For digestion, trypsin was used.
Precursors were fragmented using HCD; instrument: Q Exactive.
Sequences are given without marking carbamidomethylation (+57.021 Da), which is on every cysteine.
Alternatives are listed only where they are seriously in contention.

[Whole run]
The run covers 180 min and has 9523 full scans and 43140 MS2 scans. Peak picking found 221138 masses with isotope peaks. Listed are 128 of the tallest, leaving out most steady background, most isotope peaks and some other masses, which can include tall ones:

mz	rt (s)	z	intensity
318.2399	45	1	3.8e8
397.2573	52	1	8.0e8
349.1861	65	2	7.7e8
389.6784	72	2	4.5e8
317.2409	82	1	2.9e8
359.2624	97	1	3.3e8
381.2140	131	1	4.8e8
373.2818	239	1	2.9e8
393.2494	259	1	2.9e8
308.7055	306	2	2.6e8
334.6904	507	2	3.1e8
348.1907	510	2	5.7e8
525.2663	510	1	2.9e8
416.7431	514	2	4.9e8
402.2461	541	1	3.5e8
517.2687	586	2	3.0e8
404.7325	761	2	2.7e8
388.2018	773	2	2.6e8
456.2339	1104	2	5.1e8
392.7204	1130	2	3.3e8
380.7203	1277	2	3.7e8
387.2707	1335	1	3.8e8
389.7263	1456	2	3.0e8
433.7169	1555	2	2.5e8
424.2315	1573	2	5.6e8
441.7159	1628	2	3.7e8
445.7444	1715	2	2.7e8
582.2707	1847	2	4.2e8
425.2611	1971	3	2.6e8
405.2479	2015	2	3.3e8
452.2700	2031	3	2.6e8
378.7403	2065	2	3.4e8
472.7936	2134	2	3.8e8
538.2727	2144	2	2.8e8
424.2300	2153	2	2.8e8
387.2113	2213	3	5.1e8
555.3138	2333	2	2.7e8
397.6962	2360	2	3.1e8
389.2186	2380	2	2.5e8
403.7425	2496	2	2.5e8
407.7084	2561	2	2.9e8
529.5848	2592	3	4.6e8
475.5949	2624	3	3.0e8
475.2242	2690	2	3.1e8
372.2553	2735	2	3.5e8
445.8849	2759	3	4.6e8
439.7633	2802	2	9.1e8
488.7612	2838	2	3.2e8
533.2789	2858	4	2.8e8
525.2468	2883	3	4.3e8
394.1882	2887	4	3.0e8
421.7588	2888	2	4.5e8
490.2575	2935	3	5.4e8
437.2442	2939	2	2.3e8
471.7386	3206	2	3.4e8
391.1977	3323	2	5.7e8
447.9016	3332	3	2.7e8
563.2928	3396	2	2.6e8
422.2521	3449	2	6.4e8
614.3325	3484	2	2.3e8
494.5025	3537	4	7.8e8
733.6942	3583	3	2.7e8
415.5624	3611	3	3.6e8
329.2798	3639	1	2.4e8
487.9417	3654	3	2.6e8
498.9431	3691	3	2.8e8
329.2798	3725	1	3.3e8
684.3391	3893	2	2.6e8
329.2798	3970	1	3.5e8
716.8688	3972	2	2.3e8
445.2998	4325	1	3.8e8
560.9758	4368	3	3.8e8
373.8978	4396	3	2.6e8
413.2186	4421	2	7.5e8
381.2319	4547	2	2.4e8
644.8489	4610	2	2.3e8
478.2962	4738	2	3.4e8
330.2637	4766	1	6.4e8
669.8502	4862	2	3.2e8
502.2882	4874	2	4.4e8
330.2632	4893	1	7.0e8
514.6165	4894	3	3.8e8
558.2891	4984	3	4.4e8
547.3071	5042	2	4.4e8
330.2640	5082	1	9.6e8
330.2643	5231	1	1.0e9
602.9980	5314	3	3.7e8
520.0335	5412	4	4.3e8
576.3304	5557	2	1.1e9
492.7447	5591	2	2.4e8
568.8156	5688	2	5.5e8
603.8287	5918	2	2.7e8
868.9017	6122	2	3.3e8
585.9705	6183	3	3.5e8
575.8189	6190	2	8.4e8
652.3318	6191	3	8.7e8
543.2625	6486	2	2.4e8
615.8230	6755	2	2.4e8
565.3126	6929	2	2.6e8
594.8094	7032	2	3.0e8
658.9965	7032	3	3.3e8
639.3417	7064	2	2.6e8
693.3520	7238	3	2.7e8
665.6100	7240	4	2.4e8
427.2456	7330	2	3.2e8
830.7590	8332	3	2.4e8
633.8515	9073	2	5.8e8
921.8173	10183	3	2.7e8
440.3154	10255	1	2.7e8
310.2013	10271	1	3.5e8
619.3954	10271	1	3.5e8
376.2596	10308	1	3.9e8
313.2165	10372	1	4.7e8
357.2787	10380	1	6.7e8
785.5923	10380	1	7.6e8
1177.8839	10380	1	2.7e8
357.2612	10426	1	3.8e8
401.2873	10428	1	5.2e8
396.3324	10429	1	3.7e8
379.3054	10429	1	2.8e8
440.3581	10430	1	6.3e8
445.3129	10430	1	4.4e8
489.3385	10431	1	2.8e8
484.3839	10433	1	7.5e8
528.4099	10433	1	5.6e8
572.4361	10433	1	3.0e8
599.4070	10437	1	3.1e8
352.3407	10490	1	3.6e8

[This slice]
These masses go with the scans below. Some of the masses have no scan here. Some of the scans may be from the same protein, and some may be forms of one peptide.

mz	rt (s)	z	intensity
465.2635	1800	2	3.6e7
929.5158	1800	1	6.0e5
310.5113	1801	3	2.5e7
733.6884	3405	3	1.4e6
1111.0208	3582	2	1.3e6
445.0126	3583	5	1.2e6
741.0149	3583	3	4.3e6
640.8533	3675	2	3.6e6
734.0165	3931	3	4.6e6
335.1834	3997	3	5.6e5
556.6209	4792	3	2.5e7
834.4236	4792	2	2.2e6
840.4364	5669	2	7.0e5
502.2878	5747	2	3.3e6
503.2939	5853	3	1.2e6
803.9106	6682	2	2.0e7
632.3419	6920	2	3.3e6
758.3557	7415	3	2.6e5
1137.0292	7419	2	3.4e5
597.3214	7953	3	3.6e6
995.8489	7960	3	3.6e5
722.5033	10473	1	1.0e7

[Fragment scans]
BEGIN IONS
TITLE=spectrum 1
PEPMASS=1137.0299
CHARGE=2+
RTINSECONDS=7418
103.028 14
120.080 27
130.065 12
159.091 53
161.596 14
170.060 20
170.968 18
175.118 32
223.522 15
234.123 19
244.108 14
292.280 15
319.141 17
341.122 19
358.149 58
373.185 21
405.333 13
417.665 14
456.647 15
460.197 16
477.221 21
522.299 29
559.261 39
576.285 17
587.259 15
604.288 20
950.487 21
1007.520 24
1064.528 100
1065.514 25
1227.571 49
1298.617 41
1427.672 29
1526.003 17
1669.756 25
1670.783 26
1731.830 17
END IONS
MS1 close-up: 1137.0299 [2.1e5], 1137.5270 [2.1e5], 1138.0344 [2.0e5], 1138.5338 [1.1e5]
Assigned peaks:
175.118 y1+ +R
522.299 y4+ +SFL
950.487 y8+
1064.528 y10+ +GG
1298.617 y12+ +AY
1427.672 y13+ +E
1669.756 y15+ +NQ
244.108 b2+ +WG
358.149 b3+ +N
604.288 b5+ +FV
341.122 b3-NH3+
587.259 b5-NH3+
576.285 a5+
120.080 immonium F
159.091 immonium W
Peptide call: WGNFVNQEAYGGPTTESFLR (secure, 99%)

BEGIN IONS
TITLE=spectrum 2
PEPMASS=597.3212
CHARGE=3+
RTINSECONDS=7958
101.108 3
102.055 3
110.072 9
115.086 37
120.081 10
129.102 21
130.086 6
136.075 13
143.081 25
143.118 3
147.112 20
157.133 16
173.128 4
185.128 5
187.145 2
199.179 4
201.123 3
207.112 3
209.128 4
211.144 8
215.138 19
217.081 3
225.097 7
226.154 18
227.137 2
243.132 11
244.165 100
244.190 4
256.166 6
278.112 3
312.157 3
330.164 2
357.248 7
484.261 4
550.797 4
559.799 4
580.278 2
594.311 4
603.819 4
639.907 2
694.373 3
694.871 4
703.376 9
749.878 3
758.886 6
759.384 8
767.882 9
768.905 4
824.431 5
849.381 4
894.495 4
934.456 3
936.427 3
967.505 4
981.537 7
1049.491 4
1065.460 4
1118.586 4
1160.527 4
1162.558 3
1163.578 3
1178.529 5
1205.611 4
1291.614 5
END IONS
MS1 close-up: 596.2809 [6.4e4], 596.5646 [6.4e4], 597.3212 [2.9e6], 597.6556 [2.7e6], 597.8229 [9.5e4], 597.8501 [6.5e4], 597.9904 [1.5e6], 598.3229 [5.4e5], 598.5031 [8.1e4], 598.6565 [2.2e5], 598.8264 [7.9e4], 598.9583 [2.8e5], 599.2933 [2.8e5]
Assigned peaks:
147.112 y1+ +K
244.165 y2+ +P
357.248 y3+ +L
894.495 y7+
981.537 y8+ +S
1118.586 y9+ +H
559.799 y9++
1205.611 y10+ +S
703.376 y12++ +SL
824.431 y14++ +IE
143.081 b2+ +AA
256.166 b3+ +I
129.102 y1-H2O+
130.086 y1-NH3+
226.154 y2-H2O+
227.137 y2-NH3+
550.797 y9-H2O++
594.311 y10-H2O++
694.373 y12-H2O++
694.871 y12-NH3++
758.886 y13-H2O++
759.384 y13-NH3++
115.086 a2+
157.133 int. AI-CO
173.128 int. SL-CO
185.128 int. AI
201.123 int. SL
211.144 int. LP
215.138 int. IE-CO
217.081 int. ES
225.097 int. SH
243.132 int. IE
278.112 int. YN
312.157 int. IES-H2O
330.164 int. IES
101.108 immonium K
102.055 immonium E
110.072 immonium H
120.081 immonium F
136.075 immonium Y
Peptide call: AAIESLSHSFYNILPK (secure, 99%)

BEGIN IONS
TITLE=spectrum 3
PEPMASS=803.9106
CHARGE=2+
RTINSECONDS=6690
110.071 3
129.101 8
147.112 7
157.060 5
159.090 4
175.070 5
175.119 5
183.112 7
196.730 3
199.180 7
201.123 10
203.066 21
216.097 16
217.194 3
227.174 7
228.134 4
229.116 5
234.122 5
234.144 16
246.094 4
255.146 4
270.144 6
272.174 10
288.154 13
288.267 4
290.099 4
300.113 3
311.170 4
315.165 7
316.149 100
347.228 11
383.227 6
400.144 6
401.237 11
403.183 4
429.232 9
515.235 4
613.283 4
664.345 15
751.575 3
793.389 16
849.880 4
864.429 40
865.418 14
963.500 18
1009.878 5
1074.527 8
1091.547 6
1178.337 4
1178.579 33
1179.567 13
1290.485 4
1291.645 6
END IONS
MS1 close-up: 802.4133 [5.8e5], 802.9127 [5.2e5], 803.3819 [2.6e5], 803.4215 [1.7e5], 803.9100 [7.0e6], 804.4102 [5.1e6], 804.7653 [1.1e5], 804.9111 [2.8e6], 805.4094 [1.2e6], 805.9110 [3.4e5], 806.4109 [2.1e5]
Assigned peaks:
147.112 y1+ +K
234.144 y2+ +S
347.228 y3+ +L
664.345 y6+ +STE
793.389 y7+ +E
864.429 y8+ +A
963.500 y9+ +V
1091.547 y10+ +Q
1178.579 y11+ +S
203.066 b2+ +SD
316.149 b3+ +L
429.232 b4+ +I
129.101 y1-H2O+
1074.527 y10-NH3+
175.070 a2+
288.154 a3+
401.237 a4+
183.112 int. IS-H2O
199.180 int. LI-CO
201.123 int. IS
216.097 int. SQ
227.174 int. LI
228.134 int. QV
229.116 int. DL
315.165 int. SQV
Peptide call: SDLISQVAESTELSK (secure, 99%)

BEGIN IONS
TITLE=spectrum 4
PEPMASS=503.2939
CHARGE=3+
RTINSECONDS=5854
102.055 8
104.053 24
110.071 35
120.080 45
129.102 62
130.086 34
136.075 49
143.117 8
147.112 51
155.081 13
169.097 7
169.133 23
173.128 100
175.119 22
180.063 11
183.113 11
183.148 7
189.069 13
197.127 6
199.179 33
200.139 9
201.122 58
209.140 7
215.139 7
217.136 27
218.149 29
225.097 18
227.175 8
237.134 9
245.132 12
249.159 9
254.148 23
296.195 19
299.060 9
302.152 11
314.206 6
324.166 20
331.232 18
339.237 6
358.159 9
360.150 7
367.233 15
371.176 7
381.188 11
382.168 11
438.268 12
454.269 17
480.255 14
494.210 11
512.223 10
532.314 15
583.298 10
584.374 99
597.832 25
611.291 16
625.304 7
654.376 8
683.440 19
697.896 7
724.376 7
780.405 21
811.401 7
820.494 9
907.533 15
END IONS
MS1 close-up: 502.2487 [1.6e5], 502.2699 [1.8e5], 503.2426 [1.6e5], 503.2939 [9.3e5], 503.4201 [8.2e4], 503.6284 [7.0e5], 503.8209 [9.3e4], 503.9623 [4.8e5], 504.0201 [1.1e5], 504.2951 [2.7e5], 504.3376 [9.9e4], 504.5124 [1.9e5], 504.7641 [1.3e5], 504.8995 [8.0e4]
Assigned peaks:
147.112 y1+ +K
218.149 y2+ +A
331.232 y3+ +L
584.374 y6+ +PGV
683.440 y7+ +V
820.494 y8+ +H
907.533 y9+ +S
454.269 y9++
532.314 y11++ +GV
597.832 y12++ +M
654.376 y13++ +I
697.896 y14++ +S
201.122 b2+ +IS
314.206 b3+ +I
129.102 y1-H2O+
130.086 y1-NH3+
200.139 y2-H2O+
183.113 b2-H2O+
296.195 b3-H2O+
173.128 a2+
155.081 int. PG
169.133 int. VP-CO
189.069 int. MG
197.127 int. VP
209.140 int. HV-CO
217.136 int. IM-CO
225.097 int. SH
237.134 int. HV
245.132 int. IM
254.148 int. VPG
302.152 int. IMG
324.166 int. VSH
367.233 int. PGVL
381.188 int. GVSH
438.268 int. PGVLA
104.053 immonium M
110.071 immonium H
Peptide call: ISIMGVSHVPGVLAK (secure, 99%)

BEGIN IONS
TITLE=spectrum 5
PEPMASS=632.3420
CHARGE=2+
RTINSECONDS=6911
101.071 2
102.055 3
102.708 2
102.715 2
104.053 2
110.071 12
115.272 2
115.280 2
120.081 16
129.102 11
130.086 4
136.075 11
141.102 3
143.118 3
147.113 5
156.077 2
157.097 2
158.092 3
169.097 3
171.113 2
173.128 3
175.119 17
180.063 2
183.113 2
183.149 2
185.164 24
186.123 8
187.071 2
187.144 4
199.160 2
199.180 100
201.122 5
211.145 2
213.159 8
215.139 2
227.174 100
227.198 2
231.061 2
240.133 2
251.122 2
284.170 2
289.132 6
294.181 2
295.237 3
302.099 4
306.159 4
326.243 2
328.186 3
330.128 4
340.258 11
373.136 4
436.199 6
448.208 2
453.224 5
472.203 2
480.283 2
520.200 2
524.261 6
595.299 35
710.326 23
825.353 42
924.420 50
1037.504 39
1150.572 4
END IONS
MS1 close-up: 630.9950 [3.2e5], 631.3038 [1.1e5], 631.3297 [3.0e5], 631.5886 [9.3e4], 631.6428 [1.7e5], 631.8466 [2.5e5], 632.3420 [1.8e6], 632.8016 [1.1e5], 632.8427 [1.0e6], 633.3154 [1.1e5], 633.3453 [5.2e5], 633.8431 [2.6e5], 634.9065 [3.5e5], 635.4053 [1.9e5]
Assigned peaks:
175.119 y1+ +R
306.159 y2+ +M
453.224 y3+ +F
524.261 y4+ +A
595.299 y5+ +A
710.326 y6+ +D
825.353 y7+ +D
924.420 y8+ +V
1037.504 y9+ +I
227.174 b2+ +IL
340.258 b3+ +I
158.092 y1-NH3+
289.132 y2-NH3+
436.199 y3-NH3+
199.180 a2+
185.164 int. IV-CO
187.071 int. DA
213.159 int. IV
231.061 int. DD
302.099 int. DDA
326.243 int. LIV
328.186 int. IVD
330.128 int. VDD
373.136 int. DDAA
104.053 immonium M
120.081 immonium F
Peptide call: ILIVDDAAFMR (secure, 99%)

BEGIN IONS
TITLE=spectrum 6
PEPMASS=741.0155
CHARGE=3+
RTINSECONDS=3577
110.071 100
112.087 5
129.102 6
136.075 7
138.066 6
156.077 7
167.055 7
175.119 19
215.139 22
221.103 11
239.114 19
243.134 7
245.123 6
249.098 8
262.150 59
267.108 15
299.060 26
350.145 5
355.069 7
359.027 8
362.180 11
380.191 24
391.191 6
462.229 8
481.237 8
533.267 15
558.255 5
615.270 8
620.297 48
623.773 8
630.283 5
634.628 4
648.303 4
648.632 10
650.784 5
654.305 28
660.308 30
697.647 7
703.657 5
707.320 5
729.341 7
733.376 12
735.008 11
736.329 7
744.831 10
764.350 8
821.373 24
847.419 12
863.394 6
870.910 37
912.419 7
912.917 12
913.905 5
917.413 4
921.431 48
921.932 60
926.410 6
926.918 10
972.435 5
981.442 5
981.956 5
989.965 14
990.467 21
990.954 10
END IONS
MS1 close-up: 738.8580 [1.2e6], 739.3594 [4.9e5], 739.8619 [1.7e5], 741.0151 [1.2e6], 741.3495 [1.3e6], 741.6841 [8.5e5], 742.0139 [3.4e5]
Assigned peaks:
175.119 y1+ +R
262.150 y2+ +S
391.191 y3+ +E
462.229 y4+ +A
533.267 y5+ +A
620.297 y6+ +S
733.376 y7+ +L
847.419 y8+ +N
650.784 y13++
707.320 y14++ +L
764.350 y15++ +N
821.373 y16++ +N
870.910 y17++ +V
921.431 y18++ +T
989.965 y19++ +H
660.308 y19+++
243.134 b2+ +LE
380.191 b3+ +H
481.237 b4+ +T
744.831 b14++
245.123 y2-NH3+
912.419 y18-H2O++
912.917 y18-NH3++
362.180 b3-H2O+
736.329 b14-NH3++
215.139 a2+
735.008 parent-H2O+++
221.103 int. HT-H2O
239.114 int. HT
249.098 int. EH-H2O
267.108 int. EH
110.071 immonium H
112.087 immonium R-NH3
921.932 y18++ 13C
990.467 y19++ 13C
Peptide call: LEHTVNNLGASSENLSAAESR plus a sodium ion in place of a proton (+21.982 Da), site not determined (probable, 90%)

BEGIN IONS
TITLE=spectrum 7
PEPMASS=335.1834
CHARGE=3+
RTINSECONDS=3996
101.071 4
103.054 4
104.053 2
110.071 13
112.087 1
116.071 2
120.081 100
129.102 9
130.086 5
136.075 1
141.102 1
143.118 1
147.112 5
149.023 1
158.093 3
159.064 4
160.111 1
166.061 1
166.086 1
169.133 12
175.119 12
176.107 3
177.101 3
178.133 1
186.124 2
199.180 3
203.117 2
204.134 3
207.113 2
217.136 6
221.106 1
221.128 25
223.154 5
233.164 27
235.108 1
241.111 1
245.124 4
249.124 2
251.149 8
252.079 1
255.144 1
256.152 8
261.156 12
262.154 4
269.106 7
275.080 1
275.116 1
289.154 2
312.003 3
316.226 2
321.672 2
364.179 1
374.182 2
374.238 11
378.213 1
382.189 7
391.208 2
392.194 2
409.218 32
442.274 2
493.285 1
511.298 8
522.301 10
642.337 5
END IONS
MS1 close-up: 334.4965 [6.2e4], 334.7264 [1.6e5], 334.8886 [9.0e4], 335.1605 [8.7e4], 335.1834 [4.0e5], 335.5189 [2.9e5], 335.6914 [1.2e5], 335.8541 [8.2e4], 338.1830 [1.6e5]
Assigned peaks:
147.112 y1+ +K
204.134 y2+ +G
261.156 y3+ +G
374.238 y4+ +L
511.298 y5+ +H
256.152 y5++
642.337 y6+ +M
321.672 y6++
378.213 y7++ +L
249.124 b2+ +TF
129.102 y1-H2O+
130.086 y1-NH3+
186.124 y2-H2O+
221.128 a2+
223.154 int. HL-CO
241.111 int. MH-CO
251.149 int. HL
269.106 int. MH
382.189 int. LMH
104.053 immonium M
110.071 immonium H
120.081 immonium F
Peptide call: TFLMHLGGK (secure, 99%)

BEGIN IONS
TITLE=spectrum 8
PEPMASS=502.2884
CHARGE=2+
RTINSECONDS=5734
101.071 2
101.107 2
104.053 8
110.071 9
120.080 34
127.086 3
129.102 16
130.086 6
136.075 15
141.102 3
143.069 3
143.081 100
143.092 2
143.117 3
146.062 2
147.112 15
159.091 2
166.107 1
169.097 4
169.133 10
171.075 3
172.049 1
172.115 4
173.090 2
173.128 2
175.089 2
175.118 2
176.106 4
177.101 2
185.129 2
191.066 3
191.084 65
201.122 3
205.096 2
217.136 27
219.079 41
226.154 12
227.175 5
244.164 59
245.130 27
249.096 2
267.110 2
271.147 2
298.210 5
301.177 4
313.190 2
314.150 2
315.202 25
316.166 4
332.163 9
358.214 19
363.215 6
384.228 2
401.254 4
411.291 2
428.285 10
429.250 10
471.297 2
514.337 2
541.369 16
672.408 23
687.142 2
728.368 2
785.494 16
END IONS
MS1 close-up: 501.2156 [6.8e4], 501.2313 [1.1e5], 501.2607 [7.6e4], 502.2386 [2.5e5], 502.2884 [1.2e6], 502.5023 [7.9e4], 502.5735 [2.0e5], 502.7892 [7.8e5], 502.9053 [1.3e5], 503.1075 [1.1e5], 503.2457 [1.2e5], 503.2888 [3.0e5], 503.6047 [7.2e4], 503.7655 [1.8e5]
Assigned peaks:
147.112 y1+ +K
244.164 y2+ +P
315.202 y3+ +A
428.285 y4+ +L
541.369 y5+ +I
672.408 y6+ +M
785.494 y7+ +I
219.079 b2+ +SM
332.163 b3+ +I
129.102 y1-H2O+
130.086 y1-NH3+
226.154 y2-H2O+
314.150 b3-H2O+
191.084 a2+
141.102 int. AP-CO
169.097 int. AP
185.129 int. LA
217.136 int. MI-CO
227.175 int. IL
245.130 int. MI
298.210 int. ILA
358.214 int. IMI
429.250 int. MILA
471.297 int. IMIL
101.107 immonium K
104.053 immonium M
Peptide call: SMIMILAPK (secure, 99%)

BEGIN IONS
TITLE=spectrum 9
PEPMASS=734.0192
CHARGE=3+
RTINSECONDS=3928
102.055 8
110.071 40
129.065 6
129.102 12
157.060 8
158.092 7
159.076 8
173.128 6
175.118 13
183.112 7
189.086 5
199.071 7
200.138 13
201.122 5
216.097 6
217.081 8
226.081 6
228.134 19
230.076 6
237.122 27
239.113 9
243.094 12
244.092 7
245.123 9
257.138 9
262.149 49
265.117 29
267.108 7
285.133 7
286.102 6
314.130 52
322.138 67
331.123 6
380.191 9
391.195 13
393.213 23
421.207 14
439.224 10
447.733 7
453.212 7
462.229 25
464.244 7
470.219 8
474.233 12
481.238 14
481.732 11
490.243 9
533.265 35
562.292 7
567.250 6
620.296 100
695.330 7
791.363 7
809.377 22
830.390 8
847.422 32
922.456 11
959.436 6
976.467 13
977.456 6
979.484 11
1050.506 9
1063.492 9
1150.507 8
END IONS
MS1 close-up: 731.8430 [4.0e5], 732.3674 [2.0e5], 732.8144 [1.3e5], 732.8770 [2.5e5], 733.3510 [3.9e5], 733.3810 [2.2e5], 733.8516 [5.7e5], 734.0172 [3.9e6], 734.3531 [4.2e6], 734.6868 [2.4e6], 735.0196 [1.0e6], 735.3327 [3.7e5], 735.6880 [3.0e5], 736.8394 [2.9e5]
Against scan 6, the neutral mass is about 20.99 Da lighter. Shared peaks include scan 6's b4+, y1+, y2+, y3+, y4+, y5+, y6+ and y8+.
Assigned peaks:
175.118 y1+ +R
262.149 y2+ +S
391.195 y3+ +E
462.229 y4+ +A
533.265 y5+ +A
620.296 y6+ +S
847.422 y8+ +NL
976.467 y9+ +E
1063.492 y10+ +S
380.191 b3+ +LEH
481.238 b4+ +T
695.330 b6+ +VN[Deamidated]
809.377 b7+ +N
922.456 b8+ +L
979.484 b9+ +G
490.243 b9++
1050.506 b10+ +A
158.092 y1-NH3+
245.123 y2-NH3+
830.390 y8-NH3+
959.436 y9-NH3+
567.250 y11-NH3++
562.292 b5-H2O+
791.363 b7-H2O+
481.732 b9-NH3++
129.065 int. GA
159.076 int. AS
173.128 int. TV-CO
183.112 int. TV-H2O
189.086 int. SE-CO
199.071 int. SE-H2O
200.138 int. NL-CO
201.122 int. TV
216.097 int. GAS
217.081 int. SE
226.081 int. EN-H2O
228.134 int. NL
230.076 int. N[Deamidated]N
239.113 int. HT
244.092 int. EN
267.108 int. EH
331.123 int. SEN
102.055 immonium E
110.071 immonium H
Peptide call: LEHTVN[Deamidated]NLGASSENLSAAESR (probable, 85%) / LEHTVNN[Deamidated]LGASSENLSAAESR (outside chance, 10%)
Positional isomers that this scan does not fully resolve.

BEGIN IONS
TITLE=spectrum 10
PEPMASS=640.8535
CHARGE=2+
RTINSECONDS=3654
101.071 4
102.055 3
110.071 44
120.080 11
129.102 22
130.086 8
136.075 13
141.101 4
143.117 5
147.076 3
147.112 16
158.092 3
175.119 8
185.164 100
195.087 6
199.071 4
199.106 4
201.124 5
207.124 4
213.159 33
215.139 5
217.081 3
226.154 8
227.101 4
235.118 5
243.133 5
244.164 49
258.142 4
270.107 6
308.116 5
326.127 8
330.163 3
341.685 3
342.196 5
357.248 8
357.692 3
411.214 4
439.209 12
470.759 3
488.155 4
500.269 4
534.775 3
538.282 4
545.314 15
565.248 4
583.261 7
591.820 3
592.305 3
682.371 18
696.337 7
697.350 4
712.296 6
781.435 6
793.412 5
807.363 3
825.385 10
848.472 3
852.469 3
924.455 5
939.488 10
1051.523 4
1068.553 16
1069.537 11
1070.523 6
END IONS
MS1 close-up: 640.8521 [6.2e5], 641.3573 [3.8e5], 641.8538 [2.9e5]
Assigned peaks:
147.112 y1+ +K
244.164 y2+ +P
357.248 y3+ +L
545.314 y5+ +GM
682.371 y6+ +H
341.685 y6++
781.435 y7+ +V
852.469 y8+ +A
1068.553 y10+ +ES
534.775 y10++
213.159 b2+ +VI
342.196 b3+ +E
500.269 b5+ +SA
793.412 b8+ +VHG
924.455 b9+ +M
129.102 y1-H2O+
130.086 y1-NH3+
226.154 y2-H2O+
1051.523 y10-NH3+
185.164 a2+
195.087 int. HG
199.071 int. ES-H2O
215.139 int. IE-CO
217.081 int. ES
243.133 int. IE
258.142 int. SAV
326.127 int. HGM
330.163 int. IES
439.209 int. HGML
102.055 immonium E
110.071 immonium H
Peptide call: VIESAVHGMLPK (secure, 99%)

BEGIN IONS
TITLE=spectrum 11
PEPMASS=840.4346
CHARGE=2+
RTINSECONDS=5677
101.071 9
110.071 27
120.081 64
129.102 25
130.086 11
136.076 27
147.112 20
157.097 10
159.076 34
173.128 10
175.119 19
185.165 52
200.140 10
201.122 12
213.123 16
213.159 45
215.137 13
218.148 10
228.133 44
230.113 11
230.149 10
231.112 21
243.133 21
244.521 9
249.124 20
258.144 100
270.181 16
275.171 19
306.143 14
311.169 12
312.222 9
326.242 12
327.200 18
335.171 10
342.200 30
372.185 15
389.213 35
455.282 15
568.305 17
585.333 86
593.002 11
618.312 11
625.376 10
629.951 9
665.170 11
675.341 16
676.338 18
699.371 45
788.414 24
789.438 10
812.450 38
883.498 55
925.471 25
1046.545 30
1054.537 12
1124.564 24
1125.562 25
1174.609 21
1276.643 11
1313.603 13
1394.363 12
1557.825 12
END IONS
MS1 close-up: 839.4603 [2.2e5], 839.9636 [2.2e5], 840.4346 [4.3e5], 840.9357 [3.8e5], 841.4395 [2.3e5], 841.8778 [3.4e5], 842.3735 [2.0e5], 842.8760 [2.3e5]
Assigned peaks:
147.112 y1+ +K
218.148 y2+ +A
275.171 y3+ +G
389.213 y4+ +N
585.333 y6+ +PV
699.371 y7+ +N
812.450 y8+ +I
883.498 y9+ +A
1046.545 y10+ +Y
1174.609 y12+ +GA
159.076 b2+ +TG
258.144 b3+ +V
129.102 y1-H2O+
130.086 y1-NH3+
200.140 y2-H2O+
201.122 y2-NH3+
372.185 y4-NH3+
568.305 y6-NH3+
230.149 a3+
157.097 int. GV
228.133 int. IN
230.113 int. TGA
231.112 int. FT-H2O
249.124 int. FT
306.143 int. FTG
311.169 int. NPV
120.081 immonium F
136.076 immonium Y
Peptide call: TGVFTGAYAINPVNGAK (secure, 99%)

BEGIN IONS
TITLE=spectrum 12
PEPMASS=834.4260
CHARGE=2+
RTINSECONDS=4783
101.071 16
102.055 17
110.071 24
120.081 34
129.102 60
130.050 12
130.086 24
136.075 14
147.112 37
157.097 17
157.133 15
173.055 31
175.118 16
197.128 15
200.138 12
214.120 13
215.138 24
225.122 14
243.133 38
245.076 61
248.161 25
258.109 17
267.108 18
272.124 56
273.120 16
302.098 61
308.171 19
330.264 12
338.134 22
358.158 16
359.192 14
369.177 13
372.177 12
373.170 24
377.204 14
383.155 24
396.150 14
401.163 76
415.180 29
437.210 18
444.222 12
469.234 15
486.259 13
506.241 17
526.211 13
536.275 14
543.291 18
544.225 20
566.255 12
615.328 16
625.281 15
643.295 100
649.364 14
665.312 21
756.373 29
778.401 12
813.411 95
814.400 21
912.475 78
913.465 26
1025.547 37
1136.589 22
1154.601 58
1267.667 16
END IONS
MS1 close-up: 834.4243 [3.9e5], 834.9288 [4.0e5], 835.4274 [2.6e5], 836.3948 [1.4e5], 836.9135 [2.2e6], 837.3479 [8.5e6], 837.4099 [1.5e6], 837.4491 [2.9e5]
Assigned peaks:
147.112 y1+ +K
248.161 y2+ +T
377.204 y3+ +E
506.241 y4+ +E
813.411 y7+ +GIH
1154.601 y10+ +EIV
1267.667 y11+ +I
157.097 b2+ +VG
272.124 b3+ +D
401.163 b4+ +E
643.295 b6+ +IE
756.373 b7+ +I
912.475 b9+ +VG
1025.547 b10+ +I
130.086 y1-NH3+
359.192 y3-H2O+
1136.589 y10-H2O+
383.155 b4-H2O+
625.281 b6-H2O+
129.102 a2+
373.170 a4+
173.055 int. GD
215.138 int. EI-CO
225.122 int. EI-H2O
243.133 int. EI
245.076 int. DE
267.108 int. HE
302.098 int. GDE
308.171 int. GIH
358.158 int. DEI
372.177 int. EIE
396.150 int. HEE
415.180 int. GDEI
437.210 int. GIHE
102.055 immonium E
110.071 immonium H
Peptide call: VGDEIEIVGIHEETK (secure, 99%)

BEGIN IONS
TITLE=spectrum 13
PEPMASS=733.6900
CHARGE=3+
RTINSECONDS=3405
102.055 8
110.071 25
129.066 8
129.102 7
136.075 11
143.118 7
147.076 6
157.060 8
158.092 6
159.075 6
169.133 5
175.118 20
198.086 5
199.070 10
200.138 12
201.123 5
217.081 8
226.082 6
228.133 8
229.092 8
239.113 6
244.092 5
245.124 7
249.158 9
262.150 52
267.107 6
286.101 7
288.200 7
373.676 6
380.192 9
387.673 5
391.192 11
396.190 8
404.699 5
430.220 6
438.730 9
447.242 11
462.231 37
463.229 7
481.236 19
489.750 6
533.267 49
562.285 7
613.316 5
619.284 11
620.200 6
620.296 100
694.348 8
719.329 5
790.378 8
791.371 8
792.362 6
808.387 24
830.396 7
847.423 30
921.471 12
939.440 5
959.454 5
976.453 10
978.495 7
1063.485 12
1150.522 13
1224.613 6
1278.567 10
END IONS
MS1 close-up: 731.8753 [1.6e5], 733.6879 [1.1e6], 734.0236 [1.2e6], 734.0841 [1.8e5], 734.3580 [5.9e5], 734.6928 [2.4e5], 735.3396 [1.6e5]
Against scan 9, the neutral mass is about 0.99 Da lighter. Recurring here: scan 9's y2+, y3+, y4+, y5+, y6+, y8+, y9+ and y10+. Moved by the same mass, divided by the ion's charge: scan 9's b6+ to 694.348, b7+ to 808.387, b8+ to 921.471, b9+ to 978.495, b9++ to 489.750.
Assigned peaks:
175.118 y1+ +R
262.150 y2+ +S
391.192 y3+ +E
462.231 y4+ +A
533.267 y5+ +A
620.296 y6+ +S
847.423 y8+ +NL
976.453 y9+ +E
1063.485 y10+ +S
1150.522 y11+ +S
1278.567 y13+ +GA
380.192 b3+ +LEH
481.236 b4+ +T
694.348 b6+ +VN
808.387 b7+ +N
404.699 b7++
921.471 b8+ +L
978.495 b9+ +G
489.750 b9++
790.378 b15++
158.092 y1-NH3+
245.124 y2-NH3+
830.396 y8-NH3+
959.454 y9-NH3+
463.229 b4-H2O+
562.285 b5-H2O+
791.371 b7-NH3+
396.190 b7-NH3++
129.066 int. GA
159.075 int. AS
199.070 int. SE-H2O
200.138 int. NL-CO
201.123 int. TV
217.081 int. SE
226.082 int. EN-H2O
228.133 int. NL
229.092 int. NN
239.113 int. HT
244.092 int. EN
267.107 int. EH
102.055 immonium E
110.071 immonium H
Peptide call: LEHTVNNLGASSENLSAAESR (secure, 99%)

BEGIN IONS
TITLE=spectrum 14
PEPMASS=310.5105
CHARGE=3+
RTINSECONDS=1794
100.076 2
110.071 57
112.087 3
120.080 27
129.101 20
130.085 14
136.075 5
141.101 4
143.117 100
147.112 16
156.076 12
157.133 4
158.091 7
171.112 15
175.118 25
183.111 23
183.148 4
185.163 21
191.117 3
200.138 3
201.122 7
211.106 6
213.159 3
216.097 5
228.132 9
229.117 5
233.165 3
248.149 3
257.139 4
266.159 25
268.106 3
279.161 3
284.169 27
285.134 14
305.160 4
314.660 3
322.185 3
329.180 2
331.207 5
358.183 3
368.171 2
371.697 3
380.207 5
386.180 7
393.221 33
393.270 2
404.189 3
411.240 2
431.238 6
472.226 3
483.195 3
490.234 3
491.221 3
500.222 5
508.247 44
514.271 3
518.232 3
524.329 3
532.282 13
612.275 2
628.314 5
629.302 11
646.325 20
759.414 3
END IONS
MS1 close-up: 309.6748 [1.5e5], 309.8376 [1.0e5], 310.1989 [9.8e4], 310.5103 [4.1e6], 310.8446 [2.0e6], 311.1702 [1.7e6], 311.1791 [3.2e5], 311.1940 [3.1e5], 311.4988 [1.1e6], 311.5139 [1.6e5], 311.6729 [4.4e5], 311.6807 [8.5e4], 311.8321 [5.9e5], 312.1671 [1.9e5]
Assigned peaks:
147.112 y1+ +K
284.169 y2+ +H
431.238 y3+ +F
532.282 y4+ +T
646.325 y5+ +N
759.414 y6+ +L
380.207 y6++
171.112 b2+ +AV
129.101 y1-H2O+
130.085 y1-NH3+
266.159 y2-H2O+
514.271 y4-H2O+
628.314 y5-H2O+
629.302 y5-NH3+
314.660 y5-H2O++
371.697 y6-NH3++
143.117 a2+
185.163 int. VL-CO
200.138 int. LN-CO
213.159 int. VL
216.097 int. NT
228.132 int. LN
257.139 int. FH-CO
285.134 int. FH
329.180 int. LNT
368.171 int. TFH-H2O
386.180 int. TFH
500.222 int. NTFH
110.071 immonium H
120.080 immonium F
Peptide call: AVLNTFHK (secure, 98%)

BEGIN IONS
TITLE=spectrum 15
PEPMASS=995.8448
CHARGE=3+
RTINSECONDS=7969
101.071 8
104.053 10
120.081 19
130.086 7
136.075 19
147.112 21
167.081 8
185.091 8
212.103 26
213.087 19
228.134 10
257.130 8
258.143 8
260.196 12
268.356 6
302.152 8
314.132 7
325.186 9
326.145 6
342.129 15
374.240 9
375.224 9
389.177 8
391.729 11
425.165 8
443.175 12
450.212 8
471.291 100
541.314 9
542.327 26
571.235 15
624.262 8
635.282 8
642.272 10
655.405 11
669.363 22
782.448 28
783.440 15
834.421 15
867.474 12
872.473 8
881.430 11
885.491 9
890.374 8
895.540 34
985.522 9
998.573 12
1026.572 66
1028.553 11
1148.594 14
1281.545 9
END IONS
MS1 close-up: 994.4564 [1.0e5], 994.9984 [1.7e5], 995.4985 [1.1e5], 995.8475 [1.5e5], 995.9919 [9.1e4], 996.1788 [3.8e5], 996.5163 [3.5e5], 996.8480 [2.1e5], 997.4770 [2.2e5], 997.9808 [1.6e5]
Assigned peaks:
147.112 y1+ +K
260.196 y2+ +L
374.240 y3+ +N
471.291 y4+ +P
542.327 y5+ +A
655.405 y6+ +I
985.522 y9+ +NSE
1148.594 y10+ +Y
541.314 b5+
669.363 b6+ +Q
782.448 b7+ +I
391.729 b7++
895.540 b8+ +L
1026.572 b9+ +M
834.421 b15++
130.086 y1-NH3+
326.145 b3-NH3+
998.573 a9+
185.091 int. PD-CO
212.103 int. PN
213.087 int. PD
228.134 int. VQ
325.186 int. PNL
342.129 int. PDE
443.175 int. PDET
571.235 int. PDETQ
642.272 int. PDETQA
101.071 immonium Q
104.053 immonium M
136.075 immonium Y
Peptide call: RADVVQILMPDETQAAVYNSEIAPNLK (secure, 99%)

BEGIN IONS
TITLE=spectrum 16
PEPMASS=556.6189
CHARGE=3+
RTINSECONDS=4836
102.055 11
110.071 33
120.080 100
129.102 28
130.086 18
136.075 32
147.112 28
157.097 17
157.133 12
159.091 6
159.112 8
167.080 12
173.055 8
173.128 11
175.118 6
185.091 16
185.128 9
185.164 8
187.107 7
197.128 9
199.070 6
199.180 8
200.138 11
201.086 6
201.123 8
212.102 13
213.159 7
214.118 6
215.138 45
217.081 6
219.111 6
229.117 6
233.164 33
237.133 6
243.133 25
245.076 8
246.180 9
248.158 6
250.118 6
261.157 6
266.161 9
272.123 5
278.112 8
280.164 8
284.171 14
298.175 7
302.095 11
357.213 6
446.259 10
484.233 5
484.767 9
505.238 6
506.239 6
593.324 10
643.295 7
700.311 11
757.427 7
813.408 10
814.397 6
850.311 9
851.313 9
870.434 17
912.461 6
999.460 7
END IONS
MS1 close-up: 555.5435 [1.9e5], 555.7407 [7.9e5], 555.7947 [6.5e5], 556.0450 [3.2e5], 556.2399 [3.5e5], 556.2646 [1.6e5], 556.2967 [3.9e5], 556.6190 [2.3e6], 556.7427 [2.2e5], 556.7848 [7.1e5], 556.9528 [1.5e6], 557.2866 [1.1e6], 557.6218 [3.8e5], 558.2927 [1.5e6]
Same neutral mass as scan 12, at another charge. Shared peaks include that scan's b2+, b3+, b6+, b9+, y1+, y2+, y4+ and y7+.
Assigned peaks:
147.112 y1+ +K
248.158 y2+ +T
506.239 y4+ +EE
813.408 y7+ +GIH
157.097 b2+ +VG
272.123 b3+ +D
643.295 b6+ +EIE
912.461 b9+ +IVG
130.086 y1-NH3+
129.102 a2+
302.095 int. GDE
102.055 immonium E
110.071 immonium H
Peptide call: VGDEIEIVGIHEETK (secure, 99%)

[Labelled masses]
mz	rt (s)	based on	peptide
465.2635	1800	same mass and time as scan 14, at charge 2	AVLNTFHK
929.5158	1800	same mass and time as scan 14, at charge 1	AVLNTFHK
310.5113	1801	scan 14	AVLNTFHK
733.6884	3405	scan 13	LEHTVNNLGASSENLSAAESR
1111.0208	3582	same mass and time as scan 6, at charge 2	LEHTVNNLGASSENLSAAESR with a sodium ion in place of a proton (+21.982 Da) (unlocalised)
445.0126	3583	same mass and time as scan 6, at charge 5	LEHTVNNLGASSENLSAAESR + a sodium ion in place of a proton (+21.982 Da) (site open)
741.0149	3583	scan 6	LEHTVNNLGASSENLSAAESR, carrying a sodium ion in place of a proton (+21.982 Da) at an undetermined site
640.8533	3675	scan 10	VIESAVHGMLPK
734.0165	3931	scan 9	LEHTVN[Deamidated]NLGASSENLSAAESR (site uncertain)
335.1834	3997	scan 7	TFLMHLGGK
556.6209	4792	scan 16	VGDEIEIVGIHEETK
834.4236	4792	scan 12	VGDEIEIVGIHEETK
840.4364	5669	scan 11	TGVFTGAYAINPVNGAK
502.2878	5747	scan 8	SMIMILAPK
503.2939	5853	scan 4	ISIMGVSHVPGVLAK
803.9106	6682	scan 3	SDLISQVAESTELSK
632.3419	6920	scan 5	ILIVDDAAFMR
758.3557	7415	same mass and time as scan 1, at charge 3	WGNFVNQEAYGGPTTESFLR
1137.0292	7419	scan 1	WGNFVNQEAYGGPTTESFLR
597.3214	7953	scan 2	AAIESLSHSFYNILPK
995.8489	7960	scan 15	RADVVQILMPDETQAAVYNSEIAPNLK
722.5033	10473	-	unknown